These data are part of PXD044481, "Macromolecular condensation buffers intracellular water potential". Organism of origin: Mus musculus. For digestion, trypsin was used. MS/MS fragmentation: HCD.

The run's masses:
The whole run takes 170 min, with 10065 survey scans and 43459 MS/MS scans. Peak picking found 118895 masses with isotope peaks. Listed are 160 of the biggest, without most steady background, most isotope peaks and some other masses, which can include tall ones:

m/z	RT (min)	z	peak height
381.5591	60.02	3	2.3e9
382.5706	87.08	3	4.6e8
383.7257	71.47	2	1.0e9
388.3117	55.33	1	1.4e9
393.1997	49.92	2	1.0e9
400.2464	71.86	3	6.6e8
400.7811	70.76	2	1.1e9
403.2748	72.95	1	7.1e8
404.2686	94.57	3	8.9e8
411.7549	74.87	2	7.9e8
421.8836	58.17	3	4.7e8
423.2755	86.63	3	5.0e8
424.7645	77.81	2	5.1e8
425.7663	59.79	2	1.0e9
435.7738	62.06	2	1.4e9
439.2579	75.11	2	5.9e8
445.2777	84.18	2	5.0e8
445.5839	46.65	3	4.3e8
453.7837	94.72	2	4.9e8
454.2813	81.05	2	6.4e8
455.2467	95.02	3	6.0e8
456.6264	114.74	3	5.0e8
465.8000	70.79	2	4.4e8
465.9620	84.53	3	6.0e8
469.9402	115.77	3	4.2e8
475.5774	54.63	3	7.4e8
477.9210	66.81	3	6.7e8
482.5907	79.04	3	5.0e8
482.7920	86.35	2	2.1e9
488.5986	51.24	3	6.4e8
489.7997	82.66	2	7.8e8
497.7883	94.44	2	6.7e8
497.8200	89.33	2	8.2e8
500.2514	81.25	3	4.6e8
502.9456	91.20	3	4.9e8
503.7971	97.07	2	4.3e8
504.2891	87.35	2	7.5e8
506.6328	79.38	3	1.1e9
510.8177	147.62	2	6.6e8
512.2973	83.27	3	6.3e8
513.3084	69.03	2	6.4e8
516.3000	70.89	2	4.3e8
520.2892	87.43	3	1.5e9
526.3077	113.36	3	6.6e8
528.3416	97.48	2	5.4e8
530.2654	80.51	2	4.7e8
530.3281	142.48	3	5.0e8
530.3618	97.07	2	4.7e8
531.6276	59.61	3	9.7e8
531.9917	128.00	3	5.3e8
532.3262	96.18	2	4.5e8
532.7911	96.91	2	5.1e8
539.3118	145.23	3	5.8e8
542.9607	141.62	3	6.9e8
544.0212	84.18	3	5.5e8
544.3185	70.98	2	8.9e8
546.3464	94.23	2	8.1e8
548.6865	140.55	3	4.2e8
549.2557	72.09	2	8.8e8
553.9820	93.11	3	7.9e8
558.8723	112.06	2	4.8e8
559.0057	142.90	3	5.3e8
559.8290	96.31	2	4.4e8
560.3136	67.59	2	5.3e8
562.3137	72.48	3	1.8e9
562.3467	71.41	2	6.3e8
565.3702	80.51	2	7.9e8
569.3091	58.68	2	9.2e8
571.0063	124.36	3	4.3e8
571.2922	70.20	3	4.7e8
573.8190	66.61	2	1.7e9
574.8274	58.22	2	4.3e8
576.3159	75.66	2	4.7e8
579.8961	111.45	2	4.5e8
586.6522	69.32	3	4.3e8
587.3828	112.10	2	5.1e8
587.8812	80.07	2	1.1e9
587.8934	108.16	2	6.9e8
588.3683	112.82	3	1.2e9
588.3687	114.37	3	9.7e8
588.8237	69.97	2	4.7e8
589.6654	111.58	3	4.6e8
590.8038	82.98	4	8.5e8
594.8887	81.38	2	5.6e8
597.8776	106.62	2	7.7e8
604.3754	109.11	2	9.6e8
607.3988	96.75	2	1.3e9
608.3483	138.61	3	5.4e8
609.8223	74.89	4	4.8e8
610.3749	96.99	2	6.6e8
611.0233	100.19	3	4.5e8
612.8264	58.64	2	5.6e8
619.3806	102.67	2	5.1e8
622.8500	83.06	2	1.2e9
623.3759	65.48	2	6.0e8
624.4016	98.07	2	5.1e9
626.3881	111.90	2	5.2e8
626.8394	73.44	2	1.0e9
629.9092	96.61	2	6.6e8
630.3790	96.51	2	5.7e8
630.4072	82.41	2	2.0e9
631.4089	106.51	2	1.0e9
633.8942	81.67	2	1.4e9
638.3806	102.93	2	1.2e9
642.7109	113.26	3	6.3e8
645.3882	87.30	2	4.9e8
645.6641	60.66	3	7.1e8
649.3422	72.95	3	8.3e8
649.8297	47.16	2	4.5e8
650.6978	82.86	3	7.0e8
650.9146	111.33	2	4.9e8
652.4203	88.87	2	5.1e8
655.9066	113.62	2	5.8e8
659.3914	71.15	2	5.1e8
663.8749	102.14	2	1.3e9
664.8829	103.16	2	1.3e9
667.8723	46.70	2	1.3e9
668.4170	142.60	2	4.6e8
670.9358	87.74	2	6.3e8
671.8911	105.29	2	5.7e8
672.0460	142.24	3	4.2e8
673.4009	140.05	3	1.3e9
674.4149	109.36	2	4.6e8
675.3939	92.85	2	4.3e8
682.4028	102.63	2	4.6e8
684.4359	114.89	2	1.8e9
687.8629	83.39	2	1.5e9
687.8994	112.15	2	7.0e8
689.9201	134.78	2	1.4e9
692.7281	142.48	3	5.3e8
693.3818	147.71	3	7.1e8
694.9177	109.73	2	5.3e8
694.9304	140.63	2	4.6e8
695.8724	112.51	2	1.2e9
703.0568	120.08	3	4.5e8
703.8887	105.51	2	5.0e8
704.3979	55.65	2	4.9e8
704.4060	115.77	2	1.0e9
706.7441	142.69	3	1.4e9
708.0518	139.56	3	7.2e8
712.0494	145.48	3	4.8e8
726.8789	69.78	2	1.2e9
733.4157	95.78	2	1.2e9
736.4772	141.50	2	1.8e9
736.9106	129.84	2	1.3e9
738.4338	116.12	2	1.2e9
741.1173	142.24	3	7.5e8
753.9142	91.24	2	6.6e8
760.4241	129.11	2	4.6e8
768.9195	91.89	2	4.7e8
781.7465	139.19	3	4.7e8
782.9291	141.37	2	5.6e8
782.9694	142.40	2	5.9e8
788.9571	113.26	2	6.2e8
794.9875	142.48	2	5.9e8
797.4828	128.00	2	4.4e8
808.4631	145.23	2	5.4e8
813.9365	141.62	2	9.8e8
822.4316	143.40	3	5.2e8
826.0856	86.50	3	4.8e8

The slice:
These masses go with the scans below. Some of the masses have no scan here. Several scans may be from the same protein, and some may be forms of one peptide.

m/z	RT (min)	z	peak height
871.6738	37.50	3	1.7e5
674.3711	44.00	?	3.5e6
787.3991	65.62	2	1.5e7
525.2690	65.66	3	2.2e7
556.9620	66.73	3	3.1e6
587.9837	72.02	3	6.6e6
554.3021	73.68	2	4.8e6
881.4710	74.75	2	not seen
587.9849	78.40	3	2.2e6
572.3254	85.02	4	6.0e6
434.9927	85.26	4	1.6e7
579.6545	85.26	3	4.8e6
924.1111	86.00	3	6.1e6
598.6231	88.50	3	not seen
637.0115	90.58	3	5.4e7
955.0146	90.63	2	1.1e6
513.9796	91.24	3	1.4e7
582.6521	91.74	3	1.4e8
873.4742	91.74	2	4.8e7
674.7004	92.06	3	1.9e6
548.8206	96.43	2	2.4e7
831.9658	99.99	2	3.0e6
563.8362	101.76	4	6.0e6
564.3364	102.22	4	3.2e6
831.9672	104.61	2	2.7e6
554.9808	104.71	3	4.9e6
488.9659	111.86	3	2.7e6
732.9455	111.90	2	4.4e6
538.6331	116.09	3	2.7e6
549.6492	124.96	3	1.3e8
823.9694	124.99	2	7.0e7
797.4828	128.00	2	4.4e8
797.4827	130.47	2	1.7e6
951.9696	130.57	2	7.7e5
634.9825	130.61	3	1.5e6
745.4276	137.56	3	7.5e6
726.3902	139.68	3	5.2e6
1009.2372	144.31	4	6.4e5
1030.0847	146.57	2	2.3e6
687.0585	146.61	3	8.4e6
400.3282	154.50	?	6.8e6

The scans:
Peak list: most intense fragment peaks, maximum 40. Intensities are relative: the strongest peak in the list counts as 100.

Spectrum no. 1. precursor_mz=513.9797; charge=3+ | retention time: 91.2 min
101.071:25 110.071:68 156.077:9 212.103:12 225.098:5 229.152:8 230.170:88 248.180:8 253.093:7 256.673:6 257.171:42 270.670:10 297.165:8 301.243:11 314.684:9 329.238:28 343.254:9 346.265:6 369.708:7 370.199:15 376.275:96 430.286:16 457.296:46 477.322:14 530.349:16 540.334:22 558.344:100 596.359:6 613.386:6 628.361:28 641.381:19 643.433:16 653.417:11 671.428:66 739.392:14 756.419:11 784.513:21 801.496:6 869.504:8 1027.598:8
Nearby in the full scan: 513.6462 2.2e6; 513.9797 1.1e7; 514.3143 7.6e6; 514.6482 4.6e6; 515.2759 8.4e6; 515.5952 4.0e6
Fragment annotation:
y_1: 376.28
y_2++: 257.17
y_3: 628.36
y_3++: 314.68
y_4: 756.42
y_5: 869.50
b_1: 329.24
b_2: 457.30
b_3: 558.34
b_4: 671.43
b_5: 784.51
b_7: 1027.60
y_4-NH3: 739.39
y_4-H2O++: 369.71
y_4-NH3++: 370.20
b_3-H2O: 540.33
b_4-H2O: 653.42
a_1: 301.24
a_3: 530.35
a_4: 643.43
internal DH-CO: 225.10
internal DH: 253.09
immonium Q: 101.07
immonium H: 110.07
intact tag: 230.17
ID: (tmt)-VQTLLQDHK(tmt)
Estimated confidence: secure, 99%

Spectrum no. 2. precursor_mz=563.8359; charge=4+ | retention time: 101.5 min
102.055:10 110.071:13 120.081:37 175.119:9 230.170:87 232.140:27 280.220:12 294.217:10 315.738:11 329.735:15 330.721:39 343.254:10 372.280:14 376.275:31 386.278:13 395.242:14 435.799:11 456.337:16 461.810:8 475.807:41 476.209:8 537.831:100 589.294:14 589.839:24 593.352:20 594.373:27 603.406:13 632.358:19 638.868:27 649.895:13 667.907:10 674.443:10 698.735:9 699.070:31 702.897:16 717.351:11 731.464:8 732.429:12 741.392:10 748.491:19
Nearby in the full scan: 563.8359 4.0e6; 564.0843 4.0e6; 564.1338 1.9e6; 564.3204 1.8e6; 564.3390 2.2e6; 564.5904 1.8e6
Fragment annotation:
y_1: 376.28
y_3++: 330.72
y_4++: 395.24
y_7++: 589.84
y_10++: 741.39
b_1++: 294.22
b_2++: 329.74
b_3++: 386.28
b_6++: 537.83
b_7++: 594.37
b_8++: 667.91
b_9++: 732.43
immonium E: 102.06
immonium F: 120.08
intact tag: 230.17
ID: (tmt)-K(tmt)ALTSDIFEEQRK(tmt)
Estimated confidence: secure, 99%

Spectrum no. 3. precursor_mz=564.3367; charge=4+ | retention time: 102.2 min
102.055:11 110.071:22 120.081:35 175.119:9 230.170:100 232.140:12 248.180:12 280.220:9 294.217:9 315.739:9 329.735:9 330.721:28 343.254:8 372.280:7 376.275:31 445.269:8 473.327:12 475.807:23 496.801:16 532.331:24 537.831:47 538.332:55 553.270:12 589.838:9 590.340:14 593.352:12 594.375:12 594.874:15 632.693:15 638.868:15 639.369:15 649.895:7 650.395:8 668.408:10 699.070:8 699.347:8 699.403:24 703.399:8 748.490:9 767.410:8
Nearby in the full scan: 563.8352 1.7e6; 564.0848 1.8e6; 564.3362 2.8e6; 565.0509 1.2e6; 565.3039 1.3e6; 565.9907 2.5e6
Fragment annotation:
y_1: 376.28
y_3++: 330.72
y_7++: 589.84
b_1++: 294.22
b_2++: 329.74
b_6++: 537.83
b_7++: 594.38
immonium E: 102.06
immonium F: 120.08
intact tag: 230.17
b_6++ iso1: 538.33
y_7++ iso1: 590.34
b_7++ iso1: 594.87
ID: (tmt)-K(tmt)ALTSDIFEEQRK(tmt) isolated at M+2
Estimated confidence: secure, 99%

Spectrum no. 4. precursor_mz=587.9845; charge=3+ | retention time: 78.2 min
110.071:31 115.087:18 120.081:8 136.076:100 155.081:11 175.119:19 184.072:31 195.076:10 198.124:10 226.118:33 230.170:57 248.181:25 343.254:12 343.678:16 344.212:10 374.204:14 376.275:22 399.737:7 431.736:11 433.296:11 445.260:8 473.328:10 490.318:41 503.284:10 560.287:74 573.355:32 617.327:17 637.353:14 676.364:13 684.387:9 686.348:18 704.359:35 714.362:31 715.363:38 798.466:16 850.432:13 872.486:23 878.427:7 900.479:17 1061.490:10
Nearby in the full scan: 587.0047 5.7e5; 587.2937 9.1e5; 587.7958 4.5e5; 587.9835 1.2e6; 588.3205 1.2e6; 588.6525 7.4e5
Fragment annotation:
y_1: 376.28
y_2: 433.30
y_3: 490.32
y_4: 637.35
y_6++: 431.74
b_1: 343.25
b_2: 503.28
b_3: 617.33
b_4: 704.36
b_6: 900.48
y_4-CH4SO: 573.36
y_6-CH4SO: 798.47
y_6-CH4SO++: 399.74
b_4-H2O: 686.35
a_4: 676.36
a_6: 872.49
intact tag: 230.17
ID: (tmt)-LC(cam)NSPVPQM(ox)GGK(tmt)
Estimated confidence: secure, 99%

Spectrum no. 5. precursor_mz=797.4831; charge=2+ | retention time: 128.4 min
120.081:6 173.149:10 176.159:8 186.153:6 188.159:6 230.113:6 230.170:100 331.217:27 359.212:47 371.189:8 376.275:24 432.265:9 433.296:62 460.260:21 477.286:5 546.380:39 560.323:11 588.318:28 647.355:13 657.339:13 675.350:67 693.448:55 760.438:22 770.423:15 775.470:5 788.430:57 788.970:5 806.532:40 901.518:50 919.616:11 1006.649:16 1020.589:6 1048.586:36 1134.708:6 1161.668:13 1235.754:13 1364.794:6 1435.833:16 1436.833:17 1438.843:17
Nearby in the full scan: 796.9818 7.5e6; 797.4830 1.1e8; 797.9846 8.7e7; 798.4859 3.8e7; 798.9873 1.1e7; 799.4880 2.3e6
Fragment annotation:
y_1: 376.28
y_2: 433.30
y_3: 546.38
y_7: 1235.75
b_1: 359.21
b_5: 1048.59
b_6: 1161.67
a_1: 331.22
a_5: 1020.59
precursor-NH3++: 788.97
intact tag: 230.17
ID: (tmt)-EM(ox)K(tmt)NAIGK(tmt)
Estimated confidence: uncertain, 60%

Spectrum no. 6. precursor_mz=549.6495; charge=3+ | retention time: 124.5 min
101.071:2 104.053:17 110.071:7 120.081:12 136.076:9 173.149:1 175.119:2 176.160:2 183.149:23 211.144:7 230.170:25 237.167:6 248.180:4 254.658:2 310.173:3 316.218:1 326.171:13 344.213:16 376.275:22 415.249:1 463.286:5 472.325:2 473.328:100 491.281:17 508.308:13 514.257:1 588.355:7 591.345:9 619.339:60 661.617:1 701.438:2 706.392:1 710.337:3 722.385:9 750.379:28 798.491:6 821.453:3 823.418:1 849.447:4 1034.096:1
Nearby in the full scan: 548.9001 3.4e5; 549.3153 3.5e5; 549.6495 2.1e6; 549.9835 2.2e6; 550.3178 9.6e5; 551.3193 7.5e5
Fragment annotation:
y_1: 376.28
y_2: 473.33
y_2++: 237.17
y_3: 588.36
y_4: 701.44
y_5: 798.49
b_1: 344.21
b_2: 491.28
b_3: 619.34
b_4: 750.38
b_5: 849.45
a_1: 316.22
a_2: 463.29
a_3: 591.35
a_4: 722.39
a_5: 821.45
internal PL-CO: 183.15
internal PL: 211.14
internal PLD: 326.17
immonium Q: 101.07
immonium M: 104.05
immonium F: 120.08
intact tag: 230.17
ID: (tmt)-NFQMVPLDPK(tmt)
Estimated confidence: secure, 99%

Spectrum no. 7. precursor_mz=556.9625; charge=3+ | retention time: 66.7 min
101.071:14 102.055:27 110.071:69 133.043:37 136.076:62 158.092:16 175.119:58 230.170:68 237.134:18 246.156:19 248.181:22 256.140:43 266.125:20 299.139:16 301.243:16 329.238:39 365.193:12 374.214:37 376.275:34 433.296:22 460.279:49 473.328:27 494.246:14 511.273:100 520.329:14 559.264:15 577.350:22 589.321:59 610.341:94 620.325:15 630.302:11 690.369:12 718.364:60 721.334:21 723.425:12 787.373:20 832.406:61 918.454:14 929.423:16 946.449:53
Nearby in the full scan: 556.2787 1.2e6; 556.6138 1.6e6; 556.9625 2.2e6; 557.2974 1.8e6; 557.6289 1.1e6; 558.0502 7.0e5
Fragment annotation:
y_1: 175.12
y_2: 246.16
y_3: 374.21
y_4: 511.27
y_4++: 256.14
y_5: 610.34
y_6: 723.43
b_1: 329.24
b_2: 460.28
b_3: 589.32
b_4: 718.36
b_5: 832.41
b_6: 946.45
y_1-NH3: 158.09
y_4-NH3: 494.25
b_6-NH3: 929.42
a_1: 301.24
a_4: 690.37
a_6: 918.45
internal VH: 237.13
internal HQ: 266.13
internal VHQ: 365.19
immonium Q: 101.07
immonium E: 102.06
immonium H: 110.07
intact tag: 230.17
ID: (tmt)-VMEENNIVHQAR
Estimated confidence: secure, 99%

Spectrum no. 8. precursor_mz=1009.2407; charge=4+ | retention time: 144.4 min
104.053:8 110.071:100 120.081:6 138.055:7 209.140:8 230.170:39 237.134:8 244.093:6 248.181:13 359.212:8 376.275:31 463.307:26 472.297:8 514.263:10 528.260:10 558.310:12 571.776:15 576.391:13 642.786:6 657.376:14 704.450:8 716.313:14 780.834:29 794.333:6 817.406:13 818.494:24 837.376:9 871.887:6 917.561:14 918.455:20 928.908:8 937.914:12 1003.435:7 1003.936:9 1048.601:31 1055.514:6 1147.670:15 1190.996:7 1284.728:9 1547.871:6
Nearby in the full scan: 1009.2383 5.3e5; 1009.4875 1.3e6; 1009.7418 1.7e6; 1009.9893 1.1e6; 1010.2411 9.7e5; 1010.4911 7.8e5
Fragment annotation:
y_1: 376.28
y_2: 463.31
y_3: 576.39
y_4: 704.45
y_5: 818.49
y_6: 917.56
y_7: 1048.60
y_8: 1147.67
y_9: 1284.73
b_3: 558.31
b_4: 657.38
b_5: 817.41
b_6: 918.46
b_7: 1055.51
b_7++: 528.26
b_8++: 571.78
b_10++: 716.31
b_11++: 780.83
b_12++: 837.38
b_14++: 937.91
b_15++: 1003.44
b_9-H2O++: 642.79
b_13-H2O++: 871.89
b_14-H2O++: 928.91
internal HV-CO: 209.14
internal HV: 237.13
internal NE: 244.09
immonium M: 104.05
immonium H: 110.07
intact tag: 230.17
b_15++ iso1: 1003.94
ID: (tmt)-AQEVC(cam)THSC(cam)EELSNMMNELSGLHVMVNQLSK(tmt)
Estimated confidence: secure, 99%

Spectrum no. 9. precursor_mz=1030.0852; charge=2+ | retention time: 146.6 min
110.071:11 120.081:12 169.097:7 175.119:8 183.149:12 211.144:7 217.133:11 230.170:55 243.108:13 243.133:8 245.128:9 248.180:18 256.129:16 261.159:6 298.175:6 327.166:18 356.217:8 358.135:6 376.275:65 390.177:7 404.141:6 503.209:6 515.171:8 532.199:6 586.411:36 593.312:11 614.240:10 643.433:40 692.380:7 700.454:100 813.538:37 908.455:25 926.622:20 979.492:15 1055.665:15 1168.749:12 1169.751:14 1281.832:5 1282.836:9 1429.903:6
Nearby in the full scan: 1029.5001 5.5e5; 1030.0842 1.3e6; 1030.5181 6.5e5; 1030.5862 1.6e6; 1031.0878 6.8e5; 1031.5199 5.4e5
Fragment annotation:
y_1: 376.28
y_3: 586.41
y_4: 643.43
y_5: 700.45
y_6: 813.54
y_7: 926.62
y_8: 1055.67
y_9: 1168.75
y_10: 1281.83
b_5: 503.21
b_2-H2O: 169.10
b_3-H2O: 256.13
b_6-NH3: 614.24
internal PL-CO: 183.15
internal PL: 211.14
internal NQ: 243.11
internal LE: 243.13
internal FL: 261.16
internal LLE: 356.22
internal DNQ: 358.14
internal NQF: 390.18
internal SSDN: 404.14
immonium F: 120.08
intact tag: 230.17
y_9 iso1: 1169.75
ID: VSSDNQFLLELIGGPLK(tmt)
Estimated confidence: secure, 99%

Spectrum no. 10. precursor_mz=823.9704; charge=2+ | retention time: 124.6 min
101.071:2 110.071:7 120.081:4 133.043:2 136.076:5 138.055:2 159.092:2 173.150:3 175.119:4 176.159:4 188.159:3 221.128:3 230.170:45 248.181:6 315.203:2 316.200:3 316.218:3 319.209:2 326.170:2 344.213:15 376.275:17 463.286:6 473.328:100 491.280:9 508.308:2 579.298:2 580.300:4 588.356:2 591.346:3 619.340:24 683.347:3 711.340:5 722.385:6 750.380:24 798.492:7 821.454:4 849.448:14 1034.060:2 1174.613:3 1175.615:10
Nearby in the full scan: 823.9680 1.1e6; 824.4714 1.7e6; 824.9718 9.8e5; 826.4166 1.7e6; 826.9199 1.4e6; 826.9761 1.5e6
Same neutral mass as scan 6, at another charge and at about the same time. The peaks in common include that scan's b_2, b_3, b_4, b_5, y_1, y_2, y_3 and y_5.
Fragment annotation:
y_1: 376.28
y_2: 473.33
y_3: 588.36
y_5: 798.49
b_1: 344.21
b_2: 491.28
b_3: 619.34
b_4: 750.38
b_5: 849.45
b_8: 1174.61
a_1: 316.22
a_2: 463.29
a_3: 591.35
a_4: 722.39
a_5: 821.45
internal PLD: 326.17
immonium Q: 101.07
immonium F: 120.08
intact tag: 230.17
ID: (tmt)-NFQMVPLDPK(tmt)
Estimated confidence: secure, 99%

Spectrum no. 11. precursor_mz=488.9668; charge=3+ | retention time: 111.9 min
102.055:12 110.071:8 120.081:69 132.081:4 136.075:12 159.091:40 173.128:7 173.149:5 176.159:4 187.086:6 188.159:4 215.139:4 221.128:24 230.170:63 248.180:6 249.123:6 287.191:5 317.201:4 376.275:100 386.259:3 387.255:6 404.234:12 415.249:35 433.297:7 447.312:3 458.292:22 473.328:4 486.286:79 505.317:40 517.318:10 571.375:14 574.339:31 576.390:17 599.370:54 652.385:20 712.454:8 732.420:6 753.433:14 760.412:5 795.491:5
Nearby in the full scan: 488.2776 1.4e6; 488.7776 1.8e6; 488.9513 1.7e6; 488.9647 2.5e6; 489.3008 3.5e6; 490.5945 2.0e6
Fragment annotation:
y_1: 376.28
y_2: 505.32
y_3: 652.39
y_4: 753.43
b_1: 287.19
b_2: 415.25
b_3: 486.29
b_4: 599.37
b_5: 712.45
b_6-H2O: 795.49
a_2: 387.26
a_3: 458.29
a_4: 571.38
internal IT: 215.14
internal TF-CO: 221.13
internal TF: 249.12
immonium E: 102.06
immonium F: 120.08
intact tag: 230.17
ID: (tmt)-GQALITFEK(tmt)
Estimated confidence: secure, 99%

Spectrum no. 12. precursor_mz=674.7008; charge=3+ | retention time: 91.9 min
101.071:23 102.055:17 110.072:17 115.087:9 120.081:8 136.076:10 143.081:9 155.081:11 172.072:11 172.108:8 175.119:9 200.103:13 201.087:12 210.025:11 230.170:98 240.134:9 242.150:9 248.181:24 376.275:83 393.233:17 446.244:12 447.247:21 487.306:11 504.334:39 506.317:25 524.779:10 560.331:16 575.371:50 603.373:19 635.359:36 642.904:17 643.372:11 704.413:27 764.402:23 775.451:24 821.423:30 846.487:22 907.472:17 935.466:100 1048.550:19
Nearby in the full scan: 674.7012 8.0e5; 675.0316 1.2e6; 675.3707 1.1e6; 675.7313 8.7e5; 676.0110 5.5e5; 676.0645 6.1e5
Fragment annotation:
y_1: 376.28
y_2: 504.33
y_3: 575.37
y_4: 704.41
y_5: 775.45
y_6: 846.49
b_1: 393.23
b_2: 506.32
b_3: 635.36
b_4: 764.40
b_5: 821.42
b_6: 935.47
b_7: 1048.55
y_2-NH3: 487.31
a_6: 907.47
internal AA-CO: 115.09
internal AA: 143.08
internal GN: 172.07
internal QA-CO: 172.11
internal QA: 200.10
internal AE: 201.09
internal IQ: 242.15
immonium Q: 101.07
immonium E: 102.06
immonium Y: 136.08
intact tag: 230.17
ID: (tmt)-YLEEGNIQAAEAQK(tmt)
Estimated confidence: secure, 99%

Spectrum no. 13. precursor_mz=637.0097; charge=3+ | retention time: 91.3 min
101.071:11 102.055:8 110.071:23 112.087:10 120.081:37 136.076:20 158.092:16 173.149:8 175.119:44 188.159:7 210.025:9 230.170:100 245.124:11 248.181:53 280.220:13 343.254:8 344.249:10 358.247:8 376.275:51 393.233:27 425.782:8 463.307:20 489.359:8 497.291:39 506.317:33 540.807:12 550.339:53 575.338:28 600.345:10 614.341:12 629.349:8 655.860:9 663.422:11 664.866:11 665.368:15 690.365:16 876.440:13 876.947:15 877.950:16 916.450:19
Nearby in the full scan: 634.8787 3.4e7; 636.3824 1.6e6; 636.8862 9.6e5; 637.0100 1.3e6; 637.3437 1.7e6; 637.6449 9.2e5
Fragment annotation:
y_1: 175.12
y_8: 916.45
b_2++: 358.25
b_4++: 497.29
b_5++: 540.81
b_6++: 614.34
b_7++: 664.87
y_1-NH3: 158.09
y_2-NH3: 245.12
b_7-H2O++: 655.86
immonium Q: 101.07
immonium R-NH3: 112.09
immonium F: 120.08
immonium Y: 136.08
intact tag: 230.17
b_7++ iso1: 665.37
ID: (tmt)-K(tmt)QYDSFTFTASR
Estimated confidence: secure, 99%

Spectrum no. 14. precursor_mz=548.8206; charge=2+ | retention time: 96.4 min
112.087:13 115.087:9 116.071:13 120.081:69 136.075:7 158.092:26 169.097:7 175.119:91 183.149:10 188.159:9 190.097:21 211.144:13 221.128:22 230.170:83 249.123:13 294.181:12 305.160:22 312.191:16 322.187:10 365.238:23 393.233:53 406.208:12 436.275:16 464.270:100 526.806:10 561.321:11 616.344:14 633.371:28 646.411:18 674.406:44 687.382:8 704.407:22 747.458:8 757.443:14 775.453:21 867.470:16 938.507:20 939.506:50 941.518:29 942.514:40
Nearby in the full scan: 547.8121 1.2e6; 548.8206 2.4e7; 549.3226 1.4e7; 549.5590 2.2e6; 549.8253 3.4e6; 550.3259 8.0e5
Fragment annotation:
y_1: 175.12
y_2: 322.19
y_5: 633.37
y_6: 704.41
b_1: 393.23
b_2: 464.27
b_3: 561.32
b_4: 674.41
b_5: 775.45
y_1-NH3: 158.09
y_2-NH3: 305.16
y_3-NH3: 406.21
y_5-NH3: 616.34
y_6-NH3: 687.38
b_5-H2O: 757.44
a_1: 365.24
a_2: 436.28
a_4: 646.41
a_5: 747.46
internal AP: 169.10
internal PL-CO: 183.15
internal PL: 211.14
internal TF-CO: 221.13
internal TF: 249.12
internal PLT-H2O: 294.18
internal PLT: 312.19
immonium R-NH3: 112.09
immonium F: 120.08
immonium Y: 136.08
intact tag: 230.17
ID: (tmt)-YAPLTFR
Estimated confidence: secure, 99%

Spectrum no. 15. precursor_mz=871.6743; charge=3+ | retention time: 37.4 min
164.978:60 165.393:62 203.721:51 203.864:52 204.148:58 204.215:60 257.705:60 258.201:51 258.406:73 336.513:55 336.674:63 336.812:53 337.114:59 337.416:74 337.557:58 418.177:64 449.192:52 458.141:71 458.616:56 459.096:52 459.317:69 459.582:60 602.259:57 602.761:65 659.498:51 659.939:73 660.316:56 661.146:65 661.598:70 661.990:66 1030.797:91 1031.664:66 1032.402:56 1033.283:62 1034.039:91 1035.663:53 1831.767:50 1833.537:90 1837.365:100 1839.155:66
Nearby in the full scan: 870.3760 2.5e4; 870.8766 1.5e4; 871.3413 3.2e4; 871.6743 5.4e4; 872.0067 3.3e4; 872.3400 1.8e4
Fragment annotation:
y_3: 449.19
y_6++: 418.18
y_10++: 602.26
y_10++ iso1: 602.76
ID: (tmt)-GDAC(cam)DSDDDNDGVPDDRDNC(cam)R isolated at M+1
Estimated confidence: uncertain, 60%

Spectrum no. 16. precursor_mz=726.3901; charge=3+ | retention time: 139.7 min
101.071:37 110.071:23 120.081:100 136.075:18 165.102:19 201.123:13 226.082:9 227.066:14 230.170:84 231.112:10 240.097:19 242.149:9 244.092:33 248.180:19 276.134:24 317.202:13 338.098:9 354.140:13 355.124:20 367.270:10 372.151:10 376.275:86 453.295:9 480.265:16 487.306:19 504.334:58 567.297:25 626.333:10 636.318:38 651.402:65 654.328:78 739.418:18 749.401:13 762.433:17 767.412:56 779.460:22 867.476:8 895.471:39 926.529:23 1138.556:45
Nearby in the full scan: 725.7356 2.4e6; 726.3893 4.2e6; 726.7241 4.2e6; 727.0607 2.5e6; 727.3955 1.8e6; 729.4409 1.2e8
Fragment annotation:
y_1: 376.28
y_2: 504.33
y_3: 651.40
y_4: 779.46
y_5: 926.53
b_1: 317.20
b_2: 480.27
b_3: 567.30
b_4: 654.33
b_5: 767.41
b_6: 895.47
b_8: 1138.56
y_2-NH3: 487.31
b_4-H2O: 636.32
b_5-H2O: 749.40
a_4: 626.33
a_5: 739.42
a_6: 867.48
internal SL: 201.12
internal LQ: 242.15
internal QD: 244.09
internal FQ: 276.13
internal QQD: 372.15
immonium Q: 101.07
immonium F: 120.08
immonium Y: 136.08
intact tag: 230.17
ID: (tmt)-SYSSLQQDIFQFQK(tmt)
Estimated confidence: secure, 99%

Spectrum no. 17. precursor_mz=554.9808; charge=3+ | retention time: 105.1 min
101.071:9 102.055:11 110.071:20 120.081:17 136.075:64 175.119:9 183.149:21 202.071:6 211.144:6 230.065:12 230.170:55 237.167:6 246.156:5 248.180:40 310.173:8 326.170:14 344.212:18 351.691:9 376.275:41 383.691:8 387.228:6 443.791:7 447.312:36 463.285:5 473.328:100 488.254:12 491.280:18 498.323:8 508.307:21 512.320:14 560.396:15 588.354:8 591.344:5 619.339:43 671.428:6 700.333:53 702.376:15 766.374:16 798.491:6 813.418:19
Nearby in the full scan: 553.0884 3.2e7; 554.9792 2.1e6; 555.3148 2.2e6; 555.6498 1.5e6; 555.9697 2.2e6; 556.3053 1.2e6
Compared with scan 6, the neutral mass is about 15.99 Da heavier. Shared peaks include that scan's b_1, b_2, b_3, y_1, y_2, y_2++, y_3 and y_5. Moved by the same mass: that scan's b_4 to 766.37.
Fragment annotation:
y_1: 376.28
y_2: 473.33
y_2++: 237.17
y_3: 588.35
y_5: 798.49
b_1: 344.21
b_2: 491.28
b_3: 619.34
b_4: 766.37
b_4-CH4SO: 702.38
a_2: 463.29
a_3: 591.34
internal PLD: 326.17
immonium Q: 101.07
immonium F: 120.08
intact tag: 230.17
ID: (tmt)-NFQM(ox)VPLDPK(tmt)
Estimated confidence: secure, 99%

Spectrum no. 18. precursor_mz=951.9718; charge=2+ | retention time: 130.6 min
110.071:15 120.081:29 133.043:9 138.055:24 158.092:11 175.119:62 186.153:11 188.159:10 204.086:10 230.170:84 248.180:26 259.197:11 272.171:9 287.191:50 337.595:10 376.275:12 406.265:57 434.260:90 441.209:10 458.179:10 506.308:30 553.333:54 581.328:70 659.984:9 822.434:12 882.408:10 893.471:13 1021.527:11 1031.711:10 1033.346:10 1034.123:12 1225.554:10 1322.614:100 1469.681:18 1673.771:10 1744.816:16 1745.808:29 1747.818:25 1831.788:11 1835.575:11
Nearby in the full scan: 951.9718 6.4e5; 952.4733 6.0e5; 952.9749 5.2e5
Fragment annotation:
y_1: 175.12
y_4: 506.31
y_7: 882.41
y_11: 1225.55
y_12: 1322.61
y_13: 1469.68
b_1: 287.19
b_2: 434.26
b_3: 581.33
b_6: 822.43
b_7: 893.47
b_8: 1021.53
y_1-NH3: 158.09
a_1: 259.20
a_2: 406.27
a_3: 553.33
internal PGSAQ: 441.21
immonium F: 120.08
immonium C(cam): 133.04
intact tag: 230.17
ID: (tmt)-GFFPGSAQSC(cam)EAFLR
Estimated confidence: secure, 99%

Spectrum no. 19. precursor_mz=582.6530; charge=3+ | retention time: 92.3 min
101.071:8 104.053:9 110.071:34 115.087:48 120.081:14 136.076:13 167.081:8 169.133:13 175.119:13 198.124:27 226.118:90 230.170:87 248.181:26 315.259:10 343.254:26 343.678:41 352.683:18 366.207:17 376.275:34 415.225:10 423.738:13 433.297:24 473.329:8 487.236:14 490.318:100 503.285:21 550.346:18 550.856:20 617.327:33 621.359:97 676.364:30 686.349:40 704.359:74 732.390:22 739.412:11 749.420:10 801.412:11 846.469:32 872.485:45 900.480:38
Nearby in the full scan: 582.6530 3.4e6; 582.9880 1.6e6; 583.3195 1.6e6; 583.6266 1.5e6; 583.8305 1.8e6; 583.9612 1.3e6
Against scan 4, this peptide measures about 15.99 Da lighter. The peaks in common include scan 4's b_1, b_2, b_3, b_4, b_6, y_1, y_2 and y_3. Shifted by that mass, divided by the ion's charge: scan 4's y_4 to 621.36, y_6++ to 423.74.
Fragment annotation:
y_1: 376.28
y_2: 433.30
y_3: 490.32
y_4: 621.36
y_5: 749.42
y_6: 846.47
y_6++: 423.74
b_1: 343.25
b_2: 503.29
b_3: 617.33
b_4: 704.36
b_5: 801.41
b_6: 900.48
y_5-NH3: 732.39
y_6-NH3++: 415.23
b_4-H2O: 686.35
a_1: 315.26
a_4: 676.36
a_6: 872.49
internal PQ-CO: 198.12
internal PQ: 226.12
immonium Q: 101.07
immonium M: 104.05
intact tag: 230.17
ID: (tmt)-LC(cam)NSPVPQMGGK(tmt)
Estimated confidence: secure, 99%

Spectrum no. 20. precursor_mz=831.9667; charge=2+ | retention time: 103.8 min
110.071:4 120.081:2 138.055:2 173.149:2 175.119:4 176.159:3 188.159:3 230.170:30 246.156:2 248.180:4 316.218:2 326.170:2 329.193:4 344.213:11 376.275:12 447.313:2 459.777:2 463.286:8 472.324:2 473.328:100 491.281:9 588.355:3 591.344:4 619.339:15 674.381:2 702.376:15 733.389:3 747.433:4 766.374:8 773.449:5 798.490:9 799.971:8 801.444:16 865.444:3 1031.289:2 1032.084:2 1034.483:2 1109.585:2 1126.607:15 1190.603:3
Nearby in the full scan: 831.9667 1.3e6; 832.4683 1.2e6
The same neutral mass as scan 17, at another charge. The peaks in common include scan 17's b_1, b_2, b_3, b_4, y_1, y_2, y_3 and y_5.
Fragment annotation:
y_1: 376.28
y_2: 473.33
y_3: 588.36
y_5: 798.49
b_1: 344.21
b_2: 491.28
b_3: 619.34
b_4: 766.37
b_5: 865.44
b_8: 1190.60
b_4-CH4SO: 702.38
b_5-CH4SO: 801.44
b_8-CH4SO: 1126.61
a_1: 316.22
a_2: 463.29
a_3: 591.34
precursor-CH4SO++: 799.97
internal PLD: 326.17
immonium F: 120.08
intact tag: 230.17
ID: (tmt)-NFQM(ox)VPLDPK(tmt)
Estimated confidence: secure, 99%

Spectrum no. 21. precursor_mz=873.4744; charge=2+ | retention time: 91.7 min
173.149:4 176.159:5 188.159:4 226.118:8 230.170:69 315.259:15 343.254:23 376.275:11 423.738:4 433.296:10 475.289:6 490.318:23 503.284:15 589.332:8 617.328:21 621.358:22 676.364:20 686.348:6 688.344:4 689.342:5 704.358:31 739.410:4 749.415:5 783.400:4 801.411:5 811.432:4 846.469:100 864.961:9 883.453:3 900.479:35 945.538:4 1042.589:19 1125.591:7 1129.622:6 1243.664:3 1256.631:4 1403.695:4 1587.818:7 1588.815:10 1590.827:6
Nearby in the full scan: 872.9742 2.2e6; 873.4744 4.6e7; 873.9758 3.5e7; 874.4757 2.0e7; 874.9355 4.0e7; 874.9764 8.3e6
The same neutral mass as scan 19, in a different charge state. The peaks in common include that scan's b_6, y_1, y_2, y_3, y_4, y_5, y_6 and y_6++.
Fragment annotation:
y_1: 376.28
y_2: 433.30
y_3: 490.32
y_4: 621.36
y_5: 749.42
y_6: 846.47
y_6++: 423.74
y_7: 945.54
y_8: 1042.59
y_9: 1129.62
y_10: 1243.66
y_11: 1403.70
b_1: 343.25
b_2: 503.28
b_3: 617.33
b_4: 704.36
b_5: 801.41
b_6: 900.48
b_8: 1125.59
b_9: 1256.63
b_4-H2O: 686.35
b_5-H2O: 783.40
b_6-NH3: 883.45
a_1: 315.26
a_2: 475.29
a_3: 589.33
a_4: 676.36
precursor-NH3++: 864.96
internal PQ: 226.12
intact tag: 230.17
ID: (tmt)-LC(cam)NSPVPQMGGK(tmt)
Estimated confidence: secure, 99%

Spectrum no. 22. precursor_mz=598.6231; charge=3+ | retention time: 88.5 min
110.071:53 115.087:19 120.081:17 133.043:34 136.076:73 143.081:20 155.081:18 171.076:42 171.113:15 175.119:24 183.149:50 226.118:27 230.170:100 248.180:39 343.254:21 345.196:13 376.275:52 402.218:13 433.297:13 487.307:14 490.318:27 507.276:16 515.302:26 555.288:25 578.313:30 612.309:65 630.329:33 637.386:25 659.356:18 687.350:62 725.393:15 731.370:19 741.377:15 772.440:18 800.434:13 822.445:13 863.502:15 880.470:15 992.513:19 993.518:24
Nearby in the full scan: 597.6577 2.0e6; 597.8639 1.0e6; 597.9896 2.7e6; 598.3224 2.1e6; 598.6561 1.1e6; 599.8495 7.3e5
Fragment annotation: no ion series assigned
ID: no reliable match

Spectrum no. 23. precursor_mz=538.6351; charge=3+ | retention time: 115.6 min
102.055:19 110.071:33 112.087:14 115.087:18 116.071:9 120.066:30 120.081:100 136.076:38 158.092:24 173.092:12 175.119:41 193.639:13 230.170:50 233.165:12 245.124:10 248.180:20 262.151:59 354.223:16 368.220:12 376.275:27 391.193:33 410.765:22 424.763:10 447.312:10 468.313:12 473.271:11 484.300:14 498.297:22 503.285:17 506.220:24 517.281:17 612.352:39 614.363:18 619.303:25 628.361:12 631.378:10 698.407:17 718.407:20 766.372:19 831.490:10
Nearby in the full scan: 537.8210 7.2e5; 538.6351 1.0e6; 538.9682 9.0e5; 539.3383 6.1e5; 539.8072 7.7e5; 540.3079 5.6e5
Fragment annotation:
y_1: 175.12
y_2: 262.15
y_3: 391.19
y_4: 506.22
y_5: 619.30
y_6: 766.37
b_1++: 193.64
b_4++: 368.22
b_5++: 424.76
b_6++: 498.30
b_8++: 612.35
y_1-NH3: 158.09
y_2-NH3: 245.12
b_2-NH3: 468.31
b_3-NH3: 631.38
b_4-NH3: 718.41
b_5-NH3: 831.49
immonium E: 102.06
immonium R-NH3: 112.09
immonium F: 120.08
immonium Y: 136.08
intact tag: 230.17
ID: (tmt)-RVYSLFLDESR
Estimated confidence: secure, 99%

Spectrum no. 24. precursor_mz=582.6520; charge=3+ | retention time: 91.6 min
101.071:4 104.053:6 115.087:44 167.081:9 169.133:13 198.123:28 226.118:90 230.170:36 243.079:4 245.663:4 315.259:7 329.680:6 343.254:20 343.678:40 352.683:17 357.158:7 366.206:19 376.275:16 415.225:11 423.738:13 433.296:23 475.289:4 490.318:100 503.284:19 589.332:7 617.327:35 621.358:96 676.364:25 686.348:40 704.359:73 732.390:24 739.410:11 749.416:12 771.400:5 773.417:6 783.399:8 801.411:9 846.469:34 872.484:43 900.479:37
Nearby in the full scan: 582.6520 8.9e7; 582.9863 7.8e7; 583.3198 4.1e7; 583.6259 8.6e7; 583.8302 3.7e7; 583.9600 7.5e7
The same neutral mass as scan 21, at another charge and at about the same time. Recurring here: that scan's b_6, y_1, y_2, y_3, y_4, y_5, y_6 and y_6++.
Fragment annotation:
y_1: 376.28
y_2: 433.30
y_3: 490.32
y_3++: 245.66
y_4: 621.36
y_5: 749.42
y_6: 846.47
y_6++: 423.74
b_1: 343.25
b_2: 503.28
b_3: 617.33
b_4: 704.36
b_5: 801.41
b_6: 900.48
y_5-NH3: 732.39
y_6-NH3++: 415.23
b_4-H2O: 686.35
b_5-H2O: 783.40
a_1: 315.26
a_2: 475.29
a_3: 589.33
a_4: 676.36
a_5: 773.42
a_6: 872.48
internal PQ-CO: 198.12
internal PQ: 226.12
internal PQM: 357.16
immonium Q: 101.07
immonium M: 104.05
intact tag: 230.17
ID: (tmt)-LC(cam)NSPVPQMGGK(tmt)
Estimated confidence: secure, 99%

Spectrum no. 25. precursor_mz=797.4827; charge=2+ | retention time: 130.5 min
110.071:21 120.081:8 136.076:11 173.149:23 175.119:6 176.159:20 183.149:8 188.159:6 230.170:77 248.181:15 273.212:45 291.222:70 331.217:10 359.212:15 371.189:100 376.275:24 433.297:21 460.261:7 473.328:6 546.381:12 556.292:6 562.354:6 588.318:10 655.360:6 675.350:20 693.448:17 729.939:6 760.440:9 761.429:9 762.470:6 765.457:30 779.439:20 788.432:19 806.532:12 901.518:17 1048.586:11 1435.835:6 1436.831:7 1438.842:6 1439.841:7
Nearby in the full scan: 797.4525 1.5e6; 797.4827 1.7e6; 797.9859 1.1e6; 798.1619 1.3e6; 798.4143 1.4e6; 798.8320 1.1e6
Fragment annotation:
y_1: 376.28
y_2: 433.30
y_3: 546.38
b_1: 359.21
b_5: 1048.59
a_1: 331.22
intact tag: 230.17
ID: (tmt)-EM(ox)K(tmt)NAIGK(tmt)
Estimated confidence: favoured, 70%

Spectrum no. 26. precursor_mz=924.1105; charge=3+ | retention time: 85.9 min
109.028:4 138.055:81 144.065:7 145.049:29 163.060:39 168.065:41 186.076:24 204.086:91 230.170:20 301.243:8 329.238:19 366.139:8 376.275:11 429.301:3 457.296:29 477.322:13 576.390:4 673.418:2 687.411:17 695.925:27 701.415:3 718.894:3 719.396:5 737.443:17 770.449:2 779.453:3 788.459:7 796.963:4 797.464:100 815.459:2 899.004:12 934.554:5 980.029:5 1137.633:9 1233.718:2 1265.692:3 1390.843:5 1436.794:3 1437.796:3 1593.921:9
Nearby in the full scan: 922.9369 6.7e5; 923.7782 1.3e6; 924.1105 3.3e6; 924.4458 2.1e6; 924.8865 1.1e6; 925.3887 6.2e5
Fragment annotation:
y_1: 376.28
y_2: 477.32
y_3: 576.39
y_6: 934.55
b_1: 329.24
b_2: 457.30
b_4: 701.42
b_5: 815.46
a_1: 301.24
a_2: 429.30
a_4: 673.42
oxonium HexNAc fragment: 138.06
oxonium HexNAc fragment: 144.07
oxonium HexNAc-2H2O: 168.07
oxonium HexNAc-H2O: 186.08
oxonium HexNAc: 204.09
oxonium HexHexNAc: 366.14
Y0++: 695.93
Y2++: 899.00
Y3++: 980.03
Y0: 1390.84
Y1: 1593.92
intact tag: 230.17
ID: (tmt)-VQPFN(HexNAc2Hex6)VTK(tmt) isolated at M+1
Estimated confidence: probable, 90%

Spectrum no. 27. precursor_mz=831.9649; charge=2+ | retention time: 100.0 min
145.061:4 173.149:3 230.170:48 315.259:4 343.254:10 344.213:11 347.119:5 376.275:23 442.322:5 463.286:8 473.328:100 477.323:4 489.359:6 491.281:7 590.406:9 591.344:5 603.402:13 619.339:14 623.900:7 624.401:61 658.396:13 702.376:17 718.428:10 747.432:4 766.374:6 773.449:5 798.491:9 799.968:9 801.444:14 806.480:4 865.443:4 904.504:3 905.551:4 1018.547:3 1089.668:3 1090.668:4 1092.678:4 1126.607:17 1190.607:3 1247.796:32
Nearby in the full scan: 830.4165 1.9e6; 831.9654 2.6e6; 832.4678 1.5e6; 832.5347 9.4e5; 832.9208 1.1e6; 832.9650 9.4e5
Same precursor as scan 20, but 4 min earlier. Shared peaks include that scan's b_2, b_3, b_4, b_5, b_8, y_1, y_2 and y_5.
Fragment annotation:
y_1: 376.28
y_2: 473.33
y_5: 798.49
b_1: 344.21
b_2: 491.28
b_3: 619.34
b_4: 766.37
b_5: 865.44
b_8: 1190.61
b_4-CH4SO: 702.38
b_5-CH4SO: 801.44
b_8-CH4SO: 1126.61
a_2: 463.29
a_3: 591.34
precursor-CH4SO++: 799.97
intact tag: 230.17
ID: (tmt)-NFQM(ox)VPLDPK(tmt)
Estimated confidence: secure, 99%

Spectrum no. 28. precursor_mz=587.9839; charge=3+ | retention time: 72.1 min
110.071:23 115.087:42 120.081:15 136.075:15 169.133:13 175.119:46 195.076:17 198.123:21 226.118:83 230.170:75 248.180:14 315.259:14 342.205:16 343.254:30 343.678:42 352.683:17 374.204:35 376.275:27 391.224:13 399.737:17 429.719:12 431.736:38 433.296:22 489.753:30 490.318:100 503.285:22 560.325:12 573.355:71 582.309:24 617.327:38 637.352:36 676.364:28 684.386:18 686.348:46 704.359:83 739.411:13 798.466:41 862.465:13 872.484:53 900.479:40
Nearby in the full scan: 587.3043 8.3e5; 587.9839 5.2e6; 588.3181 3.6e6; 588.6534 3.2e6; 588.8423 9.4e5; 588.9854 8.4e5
Same precursor as scan 4, but 6 min earlier. Shared peaks include that scan's b_3, b_4, b_6, y_1, y_2, y_3, y_4 and y_6++.
Fragment annotation:
y_1: 376.28
y_2: 433.30
y_3: 490.32
y_4: 637.35
y_6: 862.47
y_6++: 431.74
b_1: 343.25
b_2: 503.29
b_3: 617.33
b_4: 704.36
b_6: 900.48
y_4-CH4SO: 573.36
y_6-CH4SO: 798.47
y_6-CH4SO++: 399.74
b_4-H2O: 686.35
a_1: 315.26
a_4: 676.36
a_6: 872.48
precursor-NH3+++: 582.31
internal PQ-CO: 198.12
internal PQ: 226.12
intact tag: 230.17
ID: (tmt)-LC(cam)NSPVPQM(ox)GGK(tmt)
Estimated confidence: secure, 99%

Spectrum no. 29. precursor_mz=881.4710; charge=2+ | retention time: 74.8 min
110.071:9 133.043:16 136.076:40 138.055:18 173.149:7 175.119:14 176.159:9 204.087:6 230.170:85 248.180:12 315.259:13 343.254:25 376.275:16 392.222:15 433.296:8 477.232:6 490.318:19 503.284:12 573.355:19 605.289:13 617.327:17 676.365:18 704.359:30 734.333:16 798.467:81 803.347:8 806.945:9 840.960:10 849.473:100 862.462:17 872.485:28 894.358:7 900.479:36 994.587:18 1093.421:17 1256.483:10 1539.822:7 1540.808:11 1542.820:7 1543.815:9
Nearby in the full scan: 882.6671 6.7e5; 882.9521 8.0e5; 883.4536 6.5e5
The same neutral mass as scan 28, in a different charge state, but 3 min later. Recurring here: that scan's b_2, b_3, b_4, b_6, y_1, y_2, y_3 and y_6.
Fragment annotation:
y_1: 376.28
y_2: 433.30
y_3: 490.32
y_6: 862.46
b_1: 343.25
b_2: 503.28
b_3: 617.33
b_4: 704.36
b_6: 900.48
y_4-CH4SO: 573.36
y_6-CH4SO: 798.47
y_8-CH4SO: 994.59
a_1: 315.26
a_4: 676.37
a_6: 872.49
precursor-CH4SO++: 849.47
immonium C(cam): 133.04
intact tag: 230.17
ID: (tmt)-LC(cam)NSPVPQM(ox)GGK(tmt)
Estimated confidence: secure, 99%

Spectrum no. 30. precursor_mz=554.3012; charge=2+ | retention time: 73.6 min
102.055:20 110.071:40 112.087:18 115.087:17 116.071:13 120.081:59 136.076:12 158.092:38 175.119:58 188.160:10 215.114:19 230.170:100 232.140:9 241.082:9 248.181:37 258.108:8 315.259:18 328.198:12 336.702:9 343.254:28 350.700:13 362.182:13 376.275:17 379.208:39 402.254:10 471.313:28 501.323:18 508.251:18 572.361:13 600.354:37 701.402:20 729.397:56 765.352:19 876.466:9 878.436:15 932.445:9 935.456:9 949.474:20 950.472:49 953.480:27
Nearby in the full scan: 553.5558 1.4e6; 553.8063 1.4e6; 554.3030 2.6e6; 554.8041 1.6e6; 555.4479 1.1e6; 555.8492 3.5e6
Fragment annotation:
y_1: 175.12
y_2: 232.14
y_3: 379.21
y_4: 508.25
y_6: 765.35
b_1: 343.25
b_2: 471.31
b_3: 600.35
b_4: 729.40
b_5: 876.47
y_1-NH3: 158.09
y_2-NH3: 215.11
y_3-NH3: 362.18
a_1: 315.26
a_3: 572.36
a_4: 701.40
internal QE: 258.11
immonium E: 102.06
immonium R-NH3: 112.09
immonium F: 120.08
intact tag: 230.17
ID: (tmt)-LQEEFGR
Estimated confidence: secure, 99%

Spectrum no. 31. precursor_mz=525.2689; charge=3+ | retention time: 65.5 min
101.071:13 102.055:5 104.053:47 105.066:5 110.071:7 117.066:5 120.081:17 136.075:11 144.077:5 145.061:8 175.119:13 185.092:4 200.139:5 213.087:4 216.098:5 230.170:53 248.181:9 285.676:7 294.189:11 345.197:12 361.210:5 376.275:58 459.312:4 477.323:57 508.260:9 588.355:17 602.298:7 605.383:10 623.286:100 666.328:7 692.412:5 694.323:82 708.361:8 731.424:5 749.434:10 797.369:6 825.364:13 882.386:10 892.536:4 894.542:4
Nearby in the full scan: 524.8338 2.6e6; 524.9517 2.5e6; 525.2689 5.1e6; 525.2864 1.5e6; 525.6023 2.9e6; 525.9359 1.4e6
Fragment annotation:
y_1: 376.28
y_2: 477.32
y_3: 605.38
y_4: 692.41
y_5: 749.43
b_1: 345.20
b_2: 508.26
b_3: 623.29
b_4: 694.32
b_5: 825.36
b_6: 882.39
y_2-H2O: 459.31
y_3-NH3: 588.36
y_3-H2O++: 294.19
y_5-H2O: 731.42
a_4: 666.33
a_5: 797.37
internal GS-CO: 117.07
internal GS: 145.06
internal SQ: 216.10
immonium Q: 101.07
immonium M: 104.05
immonium Y: 136.08
intact tag: 230.17
ID: (tmt)-DYDAMGSQTK(tmt)
Estimated confidence: secure, 99%

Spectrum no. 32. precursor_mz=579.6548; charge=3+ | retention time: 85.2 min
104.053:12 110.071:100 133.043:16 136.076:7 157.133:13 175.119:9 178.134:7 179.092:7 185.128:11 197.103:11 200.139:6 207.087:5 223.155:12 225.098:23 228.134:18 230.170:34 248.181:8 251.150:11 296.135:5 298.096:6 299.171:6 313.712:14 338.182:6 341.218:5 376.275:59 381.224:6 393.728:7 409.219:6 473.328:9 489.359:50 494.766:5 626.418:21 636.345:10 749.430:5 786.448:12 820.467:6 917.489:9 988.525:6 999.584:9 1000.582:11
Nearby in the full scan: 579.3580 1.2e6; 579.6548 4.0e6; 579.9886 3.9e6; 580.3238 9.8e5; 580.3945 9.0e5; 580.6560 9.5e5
Fragment annotation:
y_1: 175.12
y_5: 636.35
y_6: 749.43
y_7: 820.47
b_7: 917.49
b_8: 988.53
immonium H: 110.07
intact tag: 230.17
ID: (tmt)-VGSSEDIALHINPR
Estimated confidence: probable, 90%

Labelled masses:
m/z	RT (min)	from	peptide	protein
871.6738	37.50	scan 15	(tmt)-GDAC(cam)DSDDDNDGVPDDRDNC(cam)R isolated at M+1 (uncertain)	Thbs2, if the peptide is right
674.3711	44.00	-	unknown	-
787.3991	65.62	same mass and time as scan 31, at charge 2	(tmt)-DYDAMGSQTK(tmt)	Ruvbl2
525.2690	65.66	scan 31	(tmt)-DYDAMGSQTK(tmt)	Ruvbl2
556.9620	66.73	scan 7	(tmt)-VMEENNIVHQAR	Osbpl7
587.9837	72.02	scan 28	(tmt)-LC(cam)NSPVPQM(ox)GGK(tmt)	Thbs2
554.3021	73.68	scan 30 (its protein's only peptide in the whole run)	(tmt)-LQEEFGR	Ccdc141 (rests on one peptide)
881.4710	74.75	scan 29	(tmt)-LC(cam)NSPVPQM(ox)GGK(tmt)	Thbs2
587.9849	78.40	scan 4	(tmt)-LC(cam)NSPVPQM(ox)GGK(tmt)	Thbs2
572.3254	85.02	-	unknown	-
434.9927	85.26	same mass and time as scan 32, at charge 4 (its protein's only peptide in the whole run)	(tmt)-VGSSEDIALHINPR	Lgals6 (rests on one peptide)
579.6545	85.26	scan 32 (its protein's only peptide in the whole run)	(tmt)-VGSSEDIALHINPR	Lgals6 (rests on one peptide)
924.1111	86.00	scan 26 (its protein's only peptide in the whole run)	(tmt)-VQPFN(HexNAc2Hex6)VTK(tmt) isolated at M+1	Lamp2 (rests on one peptide)
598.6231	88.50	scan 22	unknown	-
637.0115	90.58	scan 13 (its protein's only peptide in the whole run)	(tmt)-K(tmt)QYDSFTFTASR	Tmed7 (rests on one peptide)
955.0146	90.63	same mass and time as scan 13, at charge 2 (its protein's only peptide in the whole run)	(tmt)-K(tmt)QYDSFTFTASR	Tmed7 (rests on one peptide)
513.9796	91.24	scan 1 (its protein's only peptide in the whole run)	(tmt)-VQTLLQDHK(tmt)	Slc25a51 (rests on one peptide)
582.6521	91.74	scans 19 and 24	(tmt)-LC(cam)NSPVPQMGGK(tmt)	Thbs2
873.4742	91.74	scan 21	(tmt)-LC(cam)NSPVPQMGGK(tmt)	Thbs2
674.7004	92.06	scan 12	(tmt)-YLEEGNIQAAEAQK(tmt)	Osbpl7
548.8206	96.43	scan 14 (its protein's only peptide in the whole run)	(tmt)-YAPLTFR	Vti1b (rests on one peptide)
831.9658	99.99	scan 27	(tmt)-NFQM(ox)VPLDPK(tmt)	Thbs2
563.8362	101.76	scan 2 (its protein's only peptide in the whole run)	(tmt)-K(tmt)ALTSDIFEEQRK(tmt)	Nqo2 (rests on one peptide)
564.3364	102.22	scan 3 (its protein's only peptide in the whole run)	(tmt)-K(tmt)ALTSDIFEEQRK(tmt) isolated at M+2	Nqo2 (rests on one peptide)
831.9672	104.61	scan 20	(tmt)-NFQM(ox)VPLDPK(tmt)	Thbs2
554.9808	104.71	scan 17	(tmt)-NFQM(ox)VPLDPK(tmt)	Thbs2
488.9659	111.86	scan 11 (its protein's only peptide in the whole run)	(tmt)-GQALITFEK(tmt)	Nmi (rests on one peptide)
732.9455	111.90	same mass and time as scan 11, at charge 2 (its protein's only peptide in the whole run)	(tmt)-GQALITFEK(tmt)	Nmi (rests on one peptide)
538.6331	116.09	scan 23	(tmt)-RVYSLFLDESR	Ruvbl2
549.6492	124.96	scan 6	(tmt)-NFQMVPLDPK(tmt)	Thbs2
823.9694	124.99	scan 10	(tmt)-NFQMVPLDPK(tmt)	Thbs2
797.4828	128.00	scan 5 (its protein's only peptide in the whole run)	(tmt)-EM(ox)K(tmt)NAIGK(tmt) (uncertain)	Or4c114, if the peptide is right (rests on one peptide)
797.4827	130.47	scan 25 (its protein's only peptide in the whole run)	(tmt)-EM(ox)K(tmt)NAIGK(tmt) (uncertain)	Or4c114, if the peptide is right (rests on one peptide)
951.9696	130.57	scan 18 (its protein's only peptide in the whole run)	(tmt)-GFFPGSAQSC(cam)EAFLR	Kdm4a (rests on one peptide)
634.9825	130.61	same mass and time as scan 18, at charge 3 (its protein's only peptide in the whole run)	(tmt)-GFFPGSAQSC(cam)EAFLR	Kdm4a (rests on one peptide)
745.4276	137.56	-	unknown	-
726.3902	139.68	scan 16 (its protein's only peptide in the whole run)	(tmt)-SYSSLQQDIFQFQK(tmt)	Golm1 (rests on one peptide)
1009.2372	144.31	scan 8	(tmt)-AQEVC(cam)THSC(cam)EELSNMMNELSGLHVMVNQLSK(tmt)	Thbs2
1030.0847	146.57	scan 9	VSSDNQFLLELIGGPLK(tmt)	Thbs2
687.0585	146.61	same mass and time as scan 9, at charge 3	VSSDNQFLLELIGGPLK(tmt)	Thbs2
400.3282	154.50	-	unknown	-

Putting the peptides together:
- Scans 4, 6, 8, 9, 10, 17, 19, 20, 21, 24, 27, 28 and 29: 4 peptides of Thrombospondin-2 (Thbs2, Q03350). These scans cover residues 262-292, 297-313, 463-474 and 961-970 of its 1172 residues. Scan 15 may belong here too.
- Scans 7 and 12: 2 peptides of Oxysterol-binding protein (Osbpl7, A2A716). These scans cover residues 762-775 and 788-799 of its 837 residues.
- Scans 23 and 31: 2 peptides of RuvB-like 2 (Ruvbl2, Q9WTM5). These scans cover residues 214-223 and 428-438 of its 463 residues.